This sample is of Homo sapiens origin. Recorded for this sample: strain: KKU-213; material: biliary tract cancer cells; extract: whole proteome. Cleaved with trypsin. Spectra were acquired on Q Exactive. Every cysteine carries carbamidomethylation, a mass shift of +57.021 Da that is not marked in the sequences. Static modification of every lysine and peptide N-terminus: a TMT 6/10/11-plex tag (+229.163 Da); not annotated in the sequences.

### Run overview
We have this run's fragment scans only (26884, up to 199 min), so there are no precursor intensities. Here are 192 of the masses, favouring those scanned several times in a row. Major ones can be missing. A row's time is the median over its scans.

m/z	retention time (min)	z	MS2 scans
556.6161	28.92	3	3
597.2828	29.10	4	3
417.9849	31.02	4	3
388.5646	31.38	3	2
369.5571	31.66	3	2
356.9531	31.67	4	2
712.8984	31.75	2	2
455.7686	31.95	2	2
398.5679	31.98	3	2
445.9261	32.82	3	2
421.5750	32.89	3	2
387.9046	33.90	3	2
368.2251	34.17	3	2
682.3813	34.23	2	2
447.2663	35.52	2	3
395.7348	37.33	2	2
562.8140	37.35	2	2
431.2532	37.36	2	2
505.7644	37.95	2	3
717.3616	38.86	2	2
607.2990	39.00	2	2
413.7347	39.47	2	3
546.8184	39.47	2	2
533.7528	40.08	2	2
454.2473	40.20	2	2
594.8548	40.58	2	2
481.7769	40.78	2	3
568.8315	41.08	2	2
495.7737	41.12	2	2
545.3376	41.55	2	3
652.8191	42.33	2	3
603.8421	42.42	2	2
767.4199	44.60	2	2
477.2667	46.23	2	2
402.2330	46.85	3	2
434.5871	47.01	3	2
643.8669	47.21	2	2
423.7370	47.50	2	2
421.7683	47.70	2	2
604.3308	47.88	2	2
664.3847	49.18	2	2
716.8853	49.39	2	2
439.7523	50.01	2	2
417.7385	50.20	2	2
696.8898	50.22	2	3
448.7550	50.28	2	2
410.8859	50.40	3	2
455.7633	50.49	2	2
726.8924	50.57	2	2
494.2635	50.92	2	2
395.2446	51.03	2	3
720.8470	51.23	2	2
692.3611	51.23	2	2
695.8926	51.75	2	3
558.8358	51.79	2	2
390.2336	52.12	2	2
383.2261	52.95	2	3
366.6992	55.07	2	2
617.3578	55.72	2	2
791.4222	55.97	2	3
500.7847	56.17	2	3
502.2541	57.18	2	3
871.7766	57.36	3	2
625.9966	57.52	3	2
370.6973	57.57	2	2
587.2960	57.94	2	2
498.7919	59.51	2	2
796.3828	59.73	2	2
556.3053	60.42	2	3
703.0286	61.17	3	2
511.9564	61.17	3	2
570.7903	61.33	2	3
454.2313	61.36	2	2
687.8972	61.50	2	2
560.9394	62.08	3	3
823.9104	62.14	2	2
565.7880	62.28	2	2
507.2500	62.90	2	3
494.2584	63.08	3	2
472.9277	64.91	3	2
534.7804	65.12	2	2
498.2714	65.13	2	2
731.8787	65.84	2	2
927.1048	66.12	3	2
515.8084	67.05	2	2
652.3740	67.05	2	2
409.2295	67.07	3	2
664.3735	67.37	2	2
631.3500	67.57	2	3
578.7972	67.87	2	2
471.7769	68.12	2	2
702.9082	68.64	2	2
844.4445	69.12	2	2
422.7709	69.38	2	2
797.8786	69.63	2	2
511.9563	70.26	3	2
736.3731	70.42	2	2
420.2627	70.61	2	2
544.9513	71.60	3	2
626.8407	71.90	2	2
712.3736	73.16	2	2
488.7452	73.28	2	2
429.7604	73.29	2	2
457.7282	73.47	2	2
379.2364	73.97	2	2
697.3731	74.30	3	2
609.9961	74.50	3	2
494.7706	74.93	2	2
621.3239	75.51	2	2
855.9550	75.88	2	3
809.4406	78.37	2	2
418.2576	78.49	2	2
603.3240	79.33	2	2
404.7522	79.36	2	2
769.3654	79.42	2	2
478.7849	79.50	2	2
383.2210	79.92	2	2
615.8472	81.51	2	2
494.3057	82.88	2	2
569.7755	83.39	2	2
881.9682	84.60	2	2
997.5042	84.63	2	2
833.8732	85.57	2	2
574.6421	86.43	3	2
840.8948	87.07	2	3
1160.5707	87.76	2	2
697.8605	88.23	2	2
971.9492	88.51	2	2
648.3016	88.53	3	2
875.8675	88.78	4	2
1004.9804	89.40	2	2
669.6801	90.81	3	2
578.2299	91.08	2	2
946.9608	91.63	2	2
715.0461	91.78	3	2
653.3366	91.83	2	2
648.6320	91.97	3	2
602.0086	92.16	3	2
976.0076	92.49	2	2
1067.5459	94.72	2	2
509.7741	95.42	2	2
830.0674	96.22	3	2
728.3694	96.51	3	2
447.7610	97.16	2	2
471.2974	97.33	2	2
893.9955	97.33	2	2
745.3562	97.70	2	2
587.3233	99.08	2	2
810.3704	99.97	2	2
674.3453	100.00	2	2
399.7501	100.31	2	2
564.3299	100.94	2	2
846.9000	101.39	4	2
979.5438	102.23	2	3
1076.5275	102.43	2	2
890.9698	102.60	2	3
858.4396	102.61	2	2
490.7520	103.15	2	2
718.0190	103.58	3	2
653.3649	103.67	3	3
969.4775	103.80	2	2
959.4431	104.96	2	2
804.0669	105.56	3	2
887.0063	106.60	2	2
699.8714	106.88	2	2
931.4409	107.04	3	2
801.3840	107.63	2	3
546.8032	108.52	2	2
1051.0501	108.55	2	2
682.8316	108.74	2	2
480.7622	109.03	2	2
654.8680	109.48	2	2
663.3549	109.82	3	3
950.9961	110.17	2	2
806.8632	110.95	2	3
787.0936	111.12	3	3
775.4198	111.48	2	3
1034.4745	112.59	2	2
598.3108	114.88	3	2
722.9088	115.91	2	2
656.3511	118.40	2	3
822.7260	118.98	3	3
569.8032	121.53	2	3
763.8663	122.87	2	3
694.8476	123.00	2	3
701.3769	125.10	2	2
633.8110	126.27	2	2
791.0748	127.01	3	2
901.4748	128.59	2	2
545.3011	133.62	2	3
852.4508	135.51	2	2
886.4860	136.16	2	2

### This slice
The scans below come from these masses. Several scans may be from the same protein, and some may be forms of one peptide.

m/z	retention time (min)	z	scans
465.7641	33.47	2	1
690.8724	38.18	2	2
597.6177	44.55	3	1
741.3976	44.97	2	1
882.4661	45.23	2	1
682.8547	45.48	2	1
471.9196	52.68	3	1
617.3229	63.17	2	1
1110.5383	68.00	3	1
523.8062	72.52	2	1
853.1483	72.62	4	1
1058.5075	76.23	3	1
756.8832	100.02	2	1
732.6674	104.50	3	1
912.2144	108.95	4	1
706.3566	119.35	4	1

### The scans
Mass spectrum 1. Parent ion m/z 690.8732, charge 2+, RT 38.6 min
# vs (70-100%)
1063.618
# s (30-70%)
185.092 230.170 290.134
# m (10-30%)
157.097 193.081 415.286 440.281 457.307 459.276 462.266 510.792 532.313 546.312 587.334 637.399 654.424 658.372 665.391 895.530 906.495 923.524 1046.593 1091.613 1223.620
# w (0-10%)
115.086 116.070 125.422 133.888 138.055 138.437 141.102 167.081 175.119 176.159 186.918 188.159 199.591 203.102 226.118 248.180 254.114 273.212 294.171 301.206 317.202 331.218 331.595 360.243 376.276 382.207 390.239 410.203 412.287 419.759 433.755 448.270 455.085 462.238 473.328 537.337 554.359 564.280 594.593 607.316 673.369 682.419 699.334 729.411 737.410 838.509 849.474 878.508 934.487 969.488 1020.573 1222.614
Fragment matches: 193.081 y2 +SS, 290.134 y3 +P, 699.334 y8, 301.206 b1 +A, 457.307 b2 +R, 554.359 b3 +P, 682.419 b4 +Q, 433.755 b6++ +PS, 923.524 b7 +G, 462.266 b7++, 1020.573 b8 +P, 510.792 b8++, 1091.613 b9 +A, 546.312 b9++, 440.281 b2-NH3, 537.337 b3-NH3, 665.391 b4-NH3, 849.474 b6-NH3, 906.495 b7-NH3, 273.212 a1, 654.424 a4, 895.530 a7, 1063.618 a9, 226.118 int(GPA), 410.203 int(PQPS), 564.280 int(PQPSGP), 230.170 whole tag
ID: ARPQPSGPAPSS
Match confidence: 90%

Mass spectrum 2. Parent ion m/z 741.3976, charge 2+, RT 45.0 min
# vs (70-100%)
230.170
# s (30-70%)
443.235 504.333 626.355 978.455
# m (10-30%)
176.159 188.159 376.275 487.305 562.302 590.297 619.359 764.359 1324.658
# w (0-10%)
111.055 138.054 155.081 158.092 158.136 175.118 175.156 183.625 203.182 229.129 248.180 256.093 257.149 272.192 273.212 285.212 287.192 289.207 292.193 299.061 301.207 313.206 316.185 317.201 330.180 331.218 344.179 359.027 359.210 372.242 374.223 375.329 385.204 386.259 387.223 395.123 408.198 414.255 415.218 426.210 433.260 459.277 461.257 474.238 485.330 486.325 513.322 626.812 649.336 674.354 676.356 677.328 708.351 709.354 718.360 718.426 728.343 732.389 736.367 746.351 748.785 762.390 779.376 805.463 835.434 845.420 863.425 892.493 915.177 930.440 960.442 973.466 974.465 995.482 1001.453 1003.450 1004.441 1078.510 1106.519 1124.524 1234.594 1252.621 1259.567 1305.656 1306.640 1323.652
Fragment matches: 376.275 y1 +K, 504.333 y2 +Q, 619.359 y3 +D, 718.426 y4 +V, 805.463 y5 +S, 892.493 y6 +S, 317.201 b1 +S, 374.223 b2 +G, 461.257 b3 +S, 590.297 b4 +E, 677.328 b5 +S, 764.359 b6 +S, 863.425 b7 +V, 978.455 b8 +D, 1106.519 b9 +Q, 486.325 y2-H2O, 487.305 y2-NH3, 746.351 b6-H2O, 845.420 b7-H2O, 960.442 b8-H2O, 289.207 a1, 433.260 a3, 562.302 a4, 649.336 a5, 736.367 a6, 835.434 a7, 732.389 precursor-H2O++, 230.170 whole tag
ID: SGSESSVDQK
Match confidence: 99%

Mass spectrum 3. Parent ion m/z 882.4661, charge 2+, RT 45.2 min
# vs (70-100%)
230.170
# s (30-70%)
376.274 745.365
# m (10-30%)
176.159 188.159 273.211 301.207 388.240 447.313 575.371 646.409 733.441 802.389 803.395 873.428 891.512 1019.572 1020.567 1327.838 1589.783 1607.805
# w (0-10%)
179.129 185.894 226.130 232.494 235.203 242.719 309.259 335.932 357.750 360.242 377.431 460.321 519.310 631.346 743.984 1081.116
Fragment matches: 376.274 y1 +K, 447.313 y2 +A, 575.371 y4 +GA, 646.409 y5 +A, 733.441 y6 +S, 891.512 y8 +AS, 1019.572 y10 +GA, 301.207 b1 +A, 388.240 b2 +S, 745.365 b6, 802.389 b7 +G, 873.428 b8 +A, 273.211 a1, 360.242 a2, 230.170 whole tag
ID: ASGGQDGAASSAGAAK
Match confidence: 99%

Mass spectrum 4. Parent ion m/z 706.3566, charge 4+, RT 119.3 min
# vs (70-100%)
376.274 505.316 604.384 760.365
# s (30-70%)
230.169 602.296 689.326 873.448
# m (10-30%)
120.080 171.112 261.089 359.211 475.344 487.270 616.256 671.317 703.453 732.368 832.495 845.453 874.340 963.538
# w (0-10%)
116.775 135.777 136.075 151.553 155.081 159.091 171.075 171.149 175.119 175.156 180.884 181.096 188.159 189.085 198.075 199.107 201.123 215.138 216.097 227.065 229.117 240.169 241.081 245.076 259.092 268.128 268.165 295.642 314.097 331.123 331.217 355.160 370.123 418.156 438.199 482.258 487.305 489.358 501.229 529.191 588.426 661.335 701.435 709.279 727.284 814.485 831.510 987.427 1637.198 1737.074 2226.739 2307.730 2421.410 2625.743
Fragment matches: 376.274 y1 +K, 505.316 y2 +E, 604.384 y3 +V, 703.453 y4 +V, 832.495 y5 +E, 963.538 y6 +M, 359.211 b1 +E, 487.270 b2 +Q, 602.296 b3 +N(+0.98), 689.326 b4 +S, 760.365 b5 +A, 873.448 b6 +L, 487.305 y2-H2O, 814.485 y5-H2O, 671.317 b4-H2O, 331.217 a1, 661.335 a4, 732.368 a5, 845.453 a6, 171.075 int(TS-H2O), 171.112 int(PT-CO), 181.096 int(PT-H2O), 189.085 int(TS), 199.107 int(PT), 201.123 int(EV-CO), 216.097 int(SQ), 227.065 int(DE-H2O), 229.117 int(EV), 241.081 int(EE-H2O), 245.076 int(DE), 259.092 int(EE), 261.089 int(ME), 331.123 int(QN(+0.98)S), 418.156 int(SSQD), 501.229 int(PTSSQ), 616.256 int(PTSSQD), 230.169 whole tag
ID: EQN(+0.98)SALPTSSQDEELMEVVEK
Match confidence: 99%

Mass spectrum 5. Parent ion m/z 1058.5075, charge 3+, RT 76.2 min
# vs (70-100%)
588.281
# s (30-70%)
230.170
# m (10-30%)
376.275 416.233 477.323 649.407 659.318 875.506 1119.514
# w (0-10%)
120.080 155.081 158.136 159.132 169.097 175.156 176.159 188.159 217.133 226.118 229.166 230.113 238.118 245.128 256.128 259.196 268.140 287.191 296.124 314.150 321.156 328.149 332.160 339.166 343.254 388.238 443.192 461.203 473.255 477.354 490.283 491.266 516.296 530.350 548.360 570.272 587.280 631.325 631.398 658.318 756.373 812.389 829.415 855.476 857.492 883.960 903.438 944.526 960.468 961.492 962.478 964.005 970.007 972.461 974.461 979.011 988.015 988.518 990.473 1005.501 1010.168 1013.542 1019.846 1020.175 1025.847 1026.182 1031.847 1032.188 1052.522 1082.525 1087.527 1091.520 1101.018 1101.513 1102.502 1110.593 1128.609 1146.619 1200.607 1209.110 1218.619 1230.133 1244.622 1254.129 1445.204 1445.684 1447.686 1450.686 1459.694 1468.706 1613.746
Fragment matches: 376.275 y1 +K, 477.323 y2 +T, 548.360 y3 +A, 649.407 y4 +T, 875.506 y6 +PE, 287.191 b1 +G, 416.233 b2 +E, 473.255 b3 +G, 588.281 b4 +D, 659.318 b5 +A, 756.373 b6 +P, 903.438 b7 +F, 990.473 b8 +S, 1119.514 b9 +E, 974.461 b17++, 530.350 y3-H2O, 631.398 y4-H2O, 857.492 y6-H2O, 944.526 y7-H3PO4, 1128.609 y9-H3PO4, 979.011 y17-H3PO4++, 1209.110 y21-H3PO4++, 1244.622 y22-H3PO4++, 570.272 b4-H2O, 972.461 b8-H2O, 1101.513 b9-H2O, 1101.018 b20-H3PO4++, 259.196 a1, 388.238 a2, 631.325 a5, 962.478 a8, 1091.520 a9, 1025.847 precursor-H3PO4+++, 155.081 int(PG), 169.097 int(AP), 217.133 int(PF-CO), 230.113 int(TQ), 238.118 int(PGT-H2O), 245.128 int(PF), 256.128 int(PGT), 314.150 int(PFS-H2O), 328.149 int(PET), 332.160 int(PFS), 461.203 int(PFSE), 120.080 Imm-F, 230.170 whole tag, 1026.182 precursor-H3PO4+++ iso1
ID: GEGDAPFSEPGTTSTQRPSS(+79.97)PETATK
Match confidence: 80%

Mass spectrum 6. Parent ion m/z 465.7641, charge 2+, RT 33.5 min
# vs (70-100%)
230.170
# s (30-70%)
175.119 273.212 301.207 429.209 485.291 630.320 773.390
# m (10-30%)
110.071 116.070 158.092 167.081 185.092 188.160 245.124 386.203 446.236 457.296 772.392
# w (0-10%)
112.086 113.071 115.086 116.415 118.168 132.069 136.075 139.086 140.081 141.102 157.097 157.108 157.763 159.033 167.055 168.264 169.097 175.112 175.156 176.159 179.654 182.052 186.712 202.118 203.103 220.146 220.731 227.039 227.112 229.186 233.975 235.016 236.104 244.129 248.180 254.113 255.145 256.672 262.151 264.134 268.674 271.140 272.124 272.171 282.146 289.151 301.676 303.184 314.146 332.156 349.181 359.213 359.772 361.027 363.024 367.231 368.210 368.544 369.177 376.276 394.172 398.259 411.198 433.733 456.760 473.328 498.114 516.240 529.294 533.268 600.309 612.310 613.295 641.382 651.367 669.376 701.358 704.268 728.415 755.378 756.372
Fragment matches: 175.119 y1 +R, 262.151 y2 +S, 349.181 y3 +S, 446.236 y4 +P, 533.268 y5 +S, 630.320 y6 +P, 301.207 b1 +A, 398.259 b2 +P, 485.291 b3 +S, 669.376 b5 +PS, 157.108 y1-H2O, 158.092 y1-NH3, 245.124 y2-NH3, 332.156 y3-NH3, 429.209 y4-NH3, 516.240 y5-NH3, 612.310 y6-H2O, 613.295 y6-NH3, 651.367 b5-H2O, 273.212 a1, 457.296 a3, 641.382 a5, 456.760 precursor-H2O++, 254.113 int(SPS-H2O), 264.134 int(PSP-H2O), 272.124 int(SPS), 282.146 int(PSP), 369.177 int(PSPS), 112.086 Imm-R-NH3, 230.170 whole tag
ID: APSPSSR
Match confidence: 99%

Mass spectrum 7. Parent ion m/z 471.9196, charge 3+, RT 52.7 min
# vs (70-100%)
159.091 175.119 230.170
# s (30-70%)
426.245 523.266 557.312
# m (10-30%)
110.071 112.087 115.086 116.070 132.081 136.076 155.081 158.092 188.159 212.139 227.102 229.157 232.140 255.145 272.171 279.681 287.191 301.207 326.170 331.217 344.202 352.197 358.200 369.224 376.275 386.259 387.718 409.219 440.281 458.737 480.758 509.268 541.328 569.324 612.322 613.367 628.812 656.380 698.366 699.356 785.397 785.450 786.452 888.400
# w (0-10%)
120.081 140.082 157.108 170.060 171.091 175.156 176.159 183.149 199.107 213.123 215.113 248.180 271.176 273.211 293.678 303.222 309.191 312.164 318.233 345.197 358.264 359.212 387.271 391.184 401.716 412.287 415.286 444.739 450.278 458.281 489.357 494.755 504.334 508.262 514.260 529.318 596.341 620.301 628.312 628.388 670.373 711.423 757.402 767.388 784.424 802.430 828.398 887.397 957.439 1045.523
Fragment matches: 175.119 y1 +R, 272.171 y2 +P, 369.224 y3 +P, 426.245 y4 +G, 612.322 y5 +W, 699.356 y6 +S, 828.398 y7 +E, 957.439 y8 +E, 301.207 b1 +A, 229.157 b2++ +R, 293.678 b3++ +E, 358.200 b4++ +E, 802.430 b5 +S, 401.716 b5++, 494.755 b6++ +W, 1045.523 b7 +G, 523.266 b7++, 157.108 y1-H2O, 158.092 y1-NH3, 255.145 y2-NH3, 352.197 y3-NH3, 409.219 y4-NH3, 440.281 b2-NH3, 569.324 b3-NH3, 698.366 b4-NH3, 785.397 b5-NH3, 514.260 b7-H2O++, 273.211 a1, 155.081 int(GP), 112.087 Imm-R-NH3, 159.091 Imm-W, 230.170 whole tag
ID: AREESWGPPR
Match confidence: 99%

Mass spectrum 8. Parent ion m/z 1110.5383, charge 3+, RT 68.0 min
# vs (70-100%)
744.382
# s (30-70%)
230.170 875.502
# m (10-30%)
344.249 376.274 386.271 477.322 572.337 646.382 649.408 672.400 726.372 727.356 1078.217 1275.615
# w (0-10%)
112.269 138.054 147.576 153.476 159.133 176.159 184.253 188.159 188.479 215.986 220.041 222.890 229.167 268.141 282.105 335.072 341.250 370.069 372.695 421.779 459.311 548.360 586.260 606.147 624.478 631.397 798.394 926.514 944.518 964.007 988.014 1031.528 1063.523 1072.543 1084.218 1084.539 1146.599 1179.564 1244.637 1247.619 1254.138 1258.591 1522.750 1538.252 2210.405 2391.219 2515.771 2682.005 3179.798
Fragment matches: 376.274 y1 +K, 477.322 y2 +T, 548.360 y3 +A, 649.408 y4 +T, 875.502 y6 +PE, 386.271 b1 +R, 572.337 b3 +GE, 744.382 b5 +GD, 372.695 b5++, 1275.615 b10, 459.311 y2-H2O, 631.397 y4-H2O, 944.518 y7-H3PO4, 1244.637 y22-H3PO4++, 726.372 b5-H2O, 727.356 b5-NH3, 798.394 b6-NH3, 1258.591 b10-NH3, 1247.619 a10, 230.170 whole tag
ID: RGEGDAPFSEPGTTSTQRPSS(+79.97)PETATK
Match confidence: 55%
Alternatives: RGEGDAPFSEPGTTS(+79.97)TQRPSSPETATK [10%]; RGEGDAPFSEPGT(+79.97)TSTQRPSSPETATK [5%]; RGEGDAPFSEPGTT(+79.97)STQRPSSPETATK [5%]
Same sequence; the site is what is uncertain.

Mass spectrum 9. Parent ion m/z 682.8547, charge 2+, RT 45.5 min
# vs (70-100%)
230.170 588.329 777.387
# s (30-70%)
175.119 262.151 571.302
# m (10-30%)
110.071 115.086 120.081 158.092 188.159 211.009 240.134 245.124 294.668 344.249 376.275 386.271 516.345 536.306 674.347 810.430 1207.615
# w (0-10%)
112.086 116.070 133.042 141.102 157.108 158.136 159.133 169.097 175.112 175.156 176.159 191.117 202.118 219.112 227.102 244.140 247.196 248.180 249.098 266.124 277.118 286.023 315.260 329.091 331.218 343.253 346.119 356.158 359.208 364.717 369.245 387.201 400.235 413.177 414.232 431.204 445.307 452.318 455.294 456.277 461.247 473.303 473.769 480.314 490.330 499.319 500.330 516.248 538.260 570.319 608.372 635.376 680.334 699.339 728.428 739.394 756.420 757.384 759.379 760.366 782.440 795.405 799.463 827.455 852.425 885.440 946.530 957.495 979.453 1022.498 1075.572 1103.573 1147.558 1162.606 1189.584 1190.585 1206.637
Fragment matches: 175.119 y1 +R, 262.151 y2 +S, 538.260 y4 +FE, 680.334 y6 +AA, 777.387 y7 +P, 979.453 y9 +SD, 386.271 b1 +R, 473.303 b2 +S, 588.329 b3 +D, 756.420 b5 +PA, 827.455 b6 +A, 414.232 b6++, 1103.573 b8 +FE, 157.108 y1-H2O, 158.092 y1-NH3, 244.140 y2-H2O, 245.124 y2-NH3, 759.379 y7-H2O, 760.366 y7-NH3, 455.294 b2-H2O, 456.277 b2-NH3, 570.319 b3-H2O, 571.302 b3-NH3, 739.394 b5-NH3, 810.430 b6-NH3, 957.495 b7-NH3, 445.307 a2, 728.428 a5, 799.463 a6, 1075.572 a8, 674.347 precursor-NH3++, 141.102 int(PA-CO), 169.097 int(PA), 191.117 int(AF-CO), 219.112 int(AF), 240.134 int(PAA), 277.118 int(FE), 387.201 int(PAAF), 516.248 int(PAAFE), 112.086 Imm-R-NH3, 120.081 Imm-F, 230.170 whole tag
ID: RSDPAAFESR
Match confidence: 90%

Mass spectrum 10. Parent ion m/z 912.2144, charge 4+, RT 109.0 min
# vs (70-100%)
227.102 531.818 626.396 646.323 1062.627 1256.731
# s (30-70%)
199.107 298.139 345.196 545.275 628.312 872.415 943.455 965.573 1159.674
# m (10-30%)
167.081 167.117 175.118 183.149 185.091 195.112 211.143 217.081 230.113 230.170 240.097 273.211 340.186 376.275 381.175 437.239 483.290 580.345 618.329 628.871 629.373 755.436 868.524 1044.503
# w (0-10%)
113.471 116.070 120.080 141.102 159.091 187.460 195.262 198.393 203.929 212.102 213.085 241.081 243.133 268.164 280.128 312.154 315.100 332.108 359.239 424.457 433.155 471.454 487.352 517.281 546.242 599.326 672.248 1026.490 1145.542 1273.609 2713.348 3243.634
Fragment matches: no ion series assigned
ID: unidentified

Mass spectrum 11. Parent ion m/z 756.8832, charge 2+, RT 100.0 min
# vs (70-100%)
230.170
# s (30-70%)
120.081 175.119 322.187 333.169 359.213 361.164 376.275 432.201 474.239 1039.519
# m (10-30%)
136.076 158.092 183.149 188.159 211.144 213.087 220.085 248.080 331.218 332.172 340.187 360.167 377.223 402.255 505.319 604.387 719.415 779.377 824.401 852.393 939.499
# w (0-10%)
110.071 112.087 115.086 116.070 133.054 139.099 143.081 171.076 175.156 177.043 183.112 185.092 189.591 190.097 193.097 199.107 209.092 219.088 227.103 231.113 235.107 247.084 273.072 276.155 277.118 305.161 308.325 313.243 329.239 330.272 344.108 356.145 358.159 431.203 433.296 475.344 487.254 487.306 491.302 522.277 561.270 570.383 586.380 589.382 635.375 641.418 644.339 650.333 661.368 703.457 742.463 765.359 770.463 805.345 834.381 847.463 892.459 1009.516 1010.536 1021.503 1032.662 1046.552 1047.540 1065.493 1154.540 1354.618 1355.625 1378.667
Fragment matches: 175.119 y1 +R, 322.187 y2 +F, 661.368 y5 +PLE, 1039.519 y9, 1154.540 y10 +N(+0.98), 359.213 b1 +E, 474.239 b2 +N(+0.98), 561.270 b3 +S, 765.359 b5 +FG, 852.393 b6 +S, 158.092 y1-NH3, 305.161 y2-NH3, 644.339 y5-NH3, 1021.503 y9-H2O, 834.381 b6-H2O, 331.218 a1, 824.401 a6, 340.187 int(PLE), 487.254 int(PLEF), 112.087 Imm-R-NH3, 120.081 Imm-F, 230.170 whole tag
ID: EN(+0.98)SFGSPLEFR
Match confidence: 99%

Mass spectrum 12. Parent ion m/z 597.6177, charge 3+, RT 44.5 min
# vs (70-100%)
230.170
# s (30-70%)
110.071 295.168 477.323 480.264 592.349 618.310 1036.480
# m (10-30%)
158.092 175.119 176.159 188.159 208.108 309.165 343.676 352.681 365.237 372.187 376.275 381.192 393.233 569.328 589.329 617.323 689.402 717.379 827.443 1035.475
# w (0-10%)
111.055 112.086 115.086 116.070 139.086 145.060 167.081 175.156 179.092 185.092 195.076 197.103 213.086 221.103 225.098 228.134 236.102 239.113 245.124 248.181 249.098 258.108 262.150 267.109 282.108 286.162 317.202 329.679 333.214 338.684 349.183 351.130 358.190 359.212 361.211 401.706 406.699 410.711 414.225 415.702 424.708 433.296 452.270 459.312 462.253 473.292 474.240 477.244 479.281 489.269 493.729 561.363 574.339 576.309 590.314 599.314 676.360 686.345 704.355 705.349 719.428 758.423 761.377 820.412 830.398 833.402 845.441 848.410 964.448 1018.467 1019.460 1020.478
Fragment matches: 376.275 y1 +K, 477.323 y2 +T, 592.349 y3 +D, 689.402 y4 +P, 393.233 b1 +Y, 480.264 b2 +S, 617.323 b3 +H, 309.165 b3++, 704.355 b4 +S, 352.681 b4++, 761.377 b5 +G, 381.192 b5++, 848.410 b6 +S, 424.708 b6++, 459.312 y2-H2O, 574.339 y3-H2O, 758.423 y5-H3PO4, 462.253 b2-H2O, 599.314 b3-H2O, 686.345 b4-H2O, 343.676 b4-H2O++, 372.187 b5-H2O++, 830.398 b6-H2O, 415.702 b6-H2O++, 365.237 a1, 452.270 a2, 589.329 a3, 676.360 a4, 820.412 a6, 145.060 int(SG), 185.092 int(PD-CO), 197.103 int(SH-CO), 213.086 int(PD), 225.098 int(SH), 110.071 Imm-H, 230.170 whole tag
ID: YSHSGSSS(+79.97)PDTK
Match confidence: 85%
Alternatives: YSHSGSS(+79.97)SPDTK [10%]
Same sequence; the site is what is uncertain.

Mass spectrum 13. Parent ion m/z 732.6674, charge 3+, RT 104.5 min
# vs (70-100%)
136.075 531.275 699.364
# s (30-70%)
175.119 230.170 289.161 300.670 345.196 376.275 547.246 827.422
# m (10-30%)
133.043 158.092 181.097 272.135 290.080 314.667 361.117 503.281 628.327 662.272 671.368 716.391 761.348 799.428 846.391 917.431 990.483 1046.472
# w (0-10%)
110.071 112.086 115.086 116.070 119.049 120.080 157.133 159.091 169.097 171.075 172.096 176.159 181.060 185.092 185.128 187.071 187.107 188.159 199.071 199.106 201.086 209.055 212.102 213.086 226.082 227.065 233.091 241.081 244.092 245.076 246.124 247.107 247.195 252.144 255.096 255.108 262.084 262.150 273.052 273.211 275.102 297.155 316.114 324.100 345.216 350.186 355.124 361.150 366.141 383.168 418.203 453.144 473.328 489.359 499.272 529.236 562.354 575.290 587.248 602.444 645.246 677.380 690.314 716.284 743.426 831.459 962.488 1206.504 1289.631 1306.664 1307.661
Fragment matches: 175.119 y1 +R, 289.161 y2 +N, 418.203 y3 +E, 547.246 y4 +E, 662.272 y5 +D, 846.391 y7 +LA, 917.431 y8 +A, 1046.472 y9 +E, 1206.504 y10 +C, 345.196 b1 +D, 531.275 b2 +W, 628.327 b3 +P, 699.364 b4 +A, 827.422 b5 +Q, 990.483 b6 +Y, 158.092 y1-NH3, 272.135 y2-NH3, 529.236 y4-H2O, 645.246 y5-NH3, 716.284 y6-NH3, 503.281 a2, 671.368 a4, 799.428 a5, 962.488 a6, 157.133 int(AL-CO), 169.097 int(PA), 185.128 int(AL), 187.071 int(AD), 201.086 int(EA), 226.082 int(EN-H2O), 227.065 int(DE-H2O), 244.092 int(EN), 245.076 int(DE), 262.084 int(CE-CO), 290.080 int(CE), 297.155 int(PAQ), 316.114 int(ADE), 324.100 int(YC), 361.117 int(CEA), 453.144 int(YCE), 112.086 Imm-R-NH3, 133.043 Imm-C(cam), 136.075 Imm-Y, 159.091 Imm-W, 230.170 whole tag
ID: DWPAQYCEALADEENR
Match confidence: 99%

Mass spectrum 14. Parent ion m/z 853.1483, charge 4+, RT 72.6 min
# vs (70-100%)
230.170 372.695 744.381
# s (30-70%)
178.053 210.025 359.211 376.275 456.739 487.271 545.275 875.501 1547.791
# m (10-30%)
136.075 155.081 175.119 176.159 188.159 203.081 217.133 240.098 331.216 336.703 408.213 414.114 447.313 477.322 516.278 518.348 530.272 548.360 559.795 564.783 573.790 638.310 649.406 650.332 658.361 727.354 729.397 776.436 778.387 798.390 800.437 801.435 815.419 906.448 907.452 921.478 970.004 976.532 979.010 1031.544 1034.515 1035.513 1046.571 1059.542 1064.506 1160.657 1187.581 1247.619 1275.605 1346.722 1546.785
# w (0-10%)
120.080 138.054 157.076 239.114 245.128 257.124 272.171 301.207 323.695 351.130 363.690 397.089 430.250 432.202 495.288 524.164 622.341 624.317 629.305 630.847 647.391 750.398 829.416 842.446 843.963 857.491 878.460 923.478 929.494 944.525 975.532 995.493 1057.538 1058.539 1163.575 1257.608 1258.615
Fragment matches: 376.275 y1 +K, 477.322 y2 +T, 548.360 y3 +A, 649.406 y4 +T, 875.501 y6 +PE, 744.381 b5, 372.695 b5++, 815.419 b6 +A, 408.213 b6++, 456.739 b7++ +P, 1059.542 b8 +F, 530.272 b8++, 573.790 b9++ +S, 1275.605 b10 +E, 638.310 b10++, 857.491 y6-H2O, 944.525 y7-H3PO4, 516.278 y8-H3PO4++, 727.354 b5-NH3, 363.690 b5-H2O++, 798.390 b6-NH3, 564.783 b9-H2O++, 1257.608 b10-H2O, 629.305 b10-H2O++, 1031.544 a8, 1247.619 a10, 120.080 Imm-F, 230.170 whole tag, 1258.615 b10-H2O iso1
ID: RGEGDAPFSEPGTTS(+79.97)TQRPSS(+79.97)PETATK
Match confidence: 15%
Alternatives: RGEGDAPFSEPGTTSTQRPS(+79.97)S(+79.97)PETATK [15%]; RGEGDAPFSEPGTT(+79.97)STQRPSS(+79.97)PETATK [15%]; RGEGDAPFSEPGTTST(+79.97)QRPSS(+79.97)PETATK [10%]
Same sequence; the site is what is uncertain.

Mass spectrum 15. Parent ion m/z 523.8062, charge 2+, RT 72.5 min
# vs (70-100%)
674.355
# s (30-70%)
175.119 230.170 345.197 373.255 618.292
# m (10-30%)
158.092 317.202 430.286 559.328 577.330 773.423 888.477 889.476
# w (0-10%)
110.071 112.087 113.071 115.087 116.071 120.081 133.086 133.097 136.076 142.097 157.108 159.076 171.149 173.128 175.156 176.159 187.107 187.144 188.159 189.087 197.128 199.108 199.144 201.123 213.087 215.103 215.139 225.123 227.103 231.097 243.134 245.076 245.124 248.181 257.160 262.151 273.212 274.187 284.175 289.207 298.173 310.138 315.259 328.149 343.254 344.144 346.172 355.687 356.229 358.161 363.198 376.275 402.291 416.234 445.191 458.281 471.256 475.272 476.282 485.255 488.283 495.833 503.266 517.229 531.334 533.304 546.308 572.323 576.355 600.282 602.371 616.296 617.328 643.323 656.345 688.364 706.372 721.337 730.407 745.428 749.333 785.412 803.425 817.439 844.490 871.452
Fragment matches: 175.119 y1 +R, 274.187 y2 +V, 373.255 y3 +V, 488.283 y4 +D, 617.328 y5 +E, 730.407 y6 +L, 317.202 b1 +S, 430.286 b2 +L, 559.328 b3 +E, 674.355 b4 +D, 773.423 b5 +V, 157.108 y1-H2O, 158.092 y1-NH3, 257.160 y2-NH3, 356.229 y3-NH3, 471.256 y4-NH3, 656.345 b4-H2O, 289.207 a1, 402.291 a2, 531.334 a3, 745.428 a5, 171.149 int(VV-CO), 187.107 int(DV-CO), 199.144 int(VV), 215.103 int(DV), 215.139 int(LE-CO), 225.123 int(LE-H2O), 243.134 int(LE), 245.076 int(ED), 344.144 int(EDV), 358.161 int(LED), 112.087 Imm-R-NH3, 230.170 whole tag
ID: SLEDVVR
Match confidence: 90%

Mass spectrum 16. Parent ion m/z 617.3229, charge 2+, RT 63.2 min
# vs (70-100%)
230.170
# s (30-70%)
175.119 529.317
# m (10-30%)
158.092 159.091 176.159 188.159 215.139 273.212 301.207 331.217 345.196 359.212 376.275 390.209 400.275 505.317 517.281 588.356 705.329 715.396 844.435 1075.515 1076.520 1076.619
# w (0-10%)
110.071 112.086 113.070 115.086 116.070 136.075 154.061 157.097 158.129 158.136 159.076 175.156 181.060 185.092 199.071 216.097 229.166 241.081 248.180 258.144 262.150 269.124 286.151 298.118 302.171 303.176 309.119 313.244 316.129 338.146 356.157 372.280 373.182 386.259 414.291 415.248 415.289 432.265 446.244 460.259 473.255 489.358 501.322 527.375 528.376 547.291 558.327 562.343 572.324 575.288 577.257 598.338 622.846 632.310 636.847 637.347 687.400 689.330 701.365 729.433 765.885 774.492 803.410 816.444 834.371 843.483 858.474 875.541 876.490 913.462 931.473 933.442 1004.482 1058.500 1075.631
Fragment matches: 175.119 y1 +R, 303.176 y2 +Q, 390.209 y3 +S, 705.329 y5 +WE, 834.371 y6 +E, 933.442 y7 +V, 301.207 b1 +A, 400.275 b2 +V, 529.317 b3 +E, 715.396 b4 +W, 844.435 b5 +E, 931.473 b6 +S, 158.092 y1-NH3, 286.151 y2-NH3, 373.182 y3-NH3, 913.462 b6-H2O, 273.212 a1, 372.280 a2, 501.322 a3, 687.400 a4, 816.444 a5, 112.086 Imm-R-NH3, 159.091 Imm-W, 230.170 whole tag
ID: AVEWESQR
Match confidence: 99%

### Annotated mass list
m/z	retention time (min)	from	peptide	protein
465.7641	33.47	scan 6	APSPSSR	SRRM2
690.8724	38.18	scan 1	ARPQPSGPAPSS	NSMCE3
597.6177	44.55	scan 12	YSHSGSSS(+79.97)PDTK (site uncertain)	SRRM2
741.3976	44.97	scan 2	SGSESSVDQK	SRRM2
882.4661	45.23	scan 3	ASGGQDGAASSAGAAK	URB1
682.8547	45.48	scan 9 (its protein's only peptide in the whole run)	RSDPAAFESR	ATPAF1 (rests on one peptide)
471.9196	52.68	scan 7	AREESWGPPR	EIF3A
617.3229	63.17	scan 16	AVEWESQR	URB1
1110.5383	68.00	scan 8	RGEGDAPFSEPGTTSTQRPSS(+79.97)PETATK (uncertain)	SRRM2, if the peptide is right
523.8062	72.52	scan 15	SLEDVVR	EIF3A (or a close relative)
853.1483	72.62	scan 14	RGEGDAPFSEPGTTS(+79.97)TQRPSS(+79.97)PETATK (only a guess)	SRRM2, if the peptide is right
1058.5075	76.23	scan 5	GEGDAPFSEPGTTSTQRPSS(+79.97)PETATK (uncertain)	SRRM2, if the peptide is right
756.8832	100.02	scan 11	EN(+0.98)SFGSPLEFR	SRRM2
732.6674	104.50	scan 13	DWPAQYCEALADEENR	NSMCE3
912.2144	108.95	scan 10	no label	-
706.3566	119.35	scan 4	EQN(+0.98)SALPTSSQDEELMEVVEK	SRRM2

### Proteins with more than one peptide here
- Scans 1 and 13: 2 peptides of Non-structural maintenance of chromosomes element 3 homolog (NSMCE3, Q96MG7). These scans cover residues 277-304 of its 304 residues.
- Scans 2, 4, 6, 11 and 12: 5 peptides of Serine/arginine repetitive matrix protein 2 (SRRM2, Q9UQ35). These scans cover residues 967-978, 1224-1244, 1324-1334, 1517-1526 and 2424-2430 of its 2752 residues. Scans 5, 8 and 14 may belong here too.
- Scans 3 and 16: 2 peptides of Nucleolar pre-ribosomal-associated protein 1 (URB1, O60287). These scans cover residues 8-23 and 1891-1898 of its 2271 residues.
- Scans 7 and 15: 2 peptides of Eukaryotic translation initiation factor 3 subunit A (EIF3A, Q14152). These scans cover residues 85-91 and 1184-1193 of its 1382 residues. 1 of the peptides could also come from a close relative.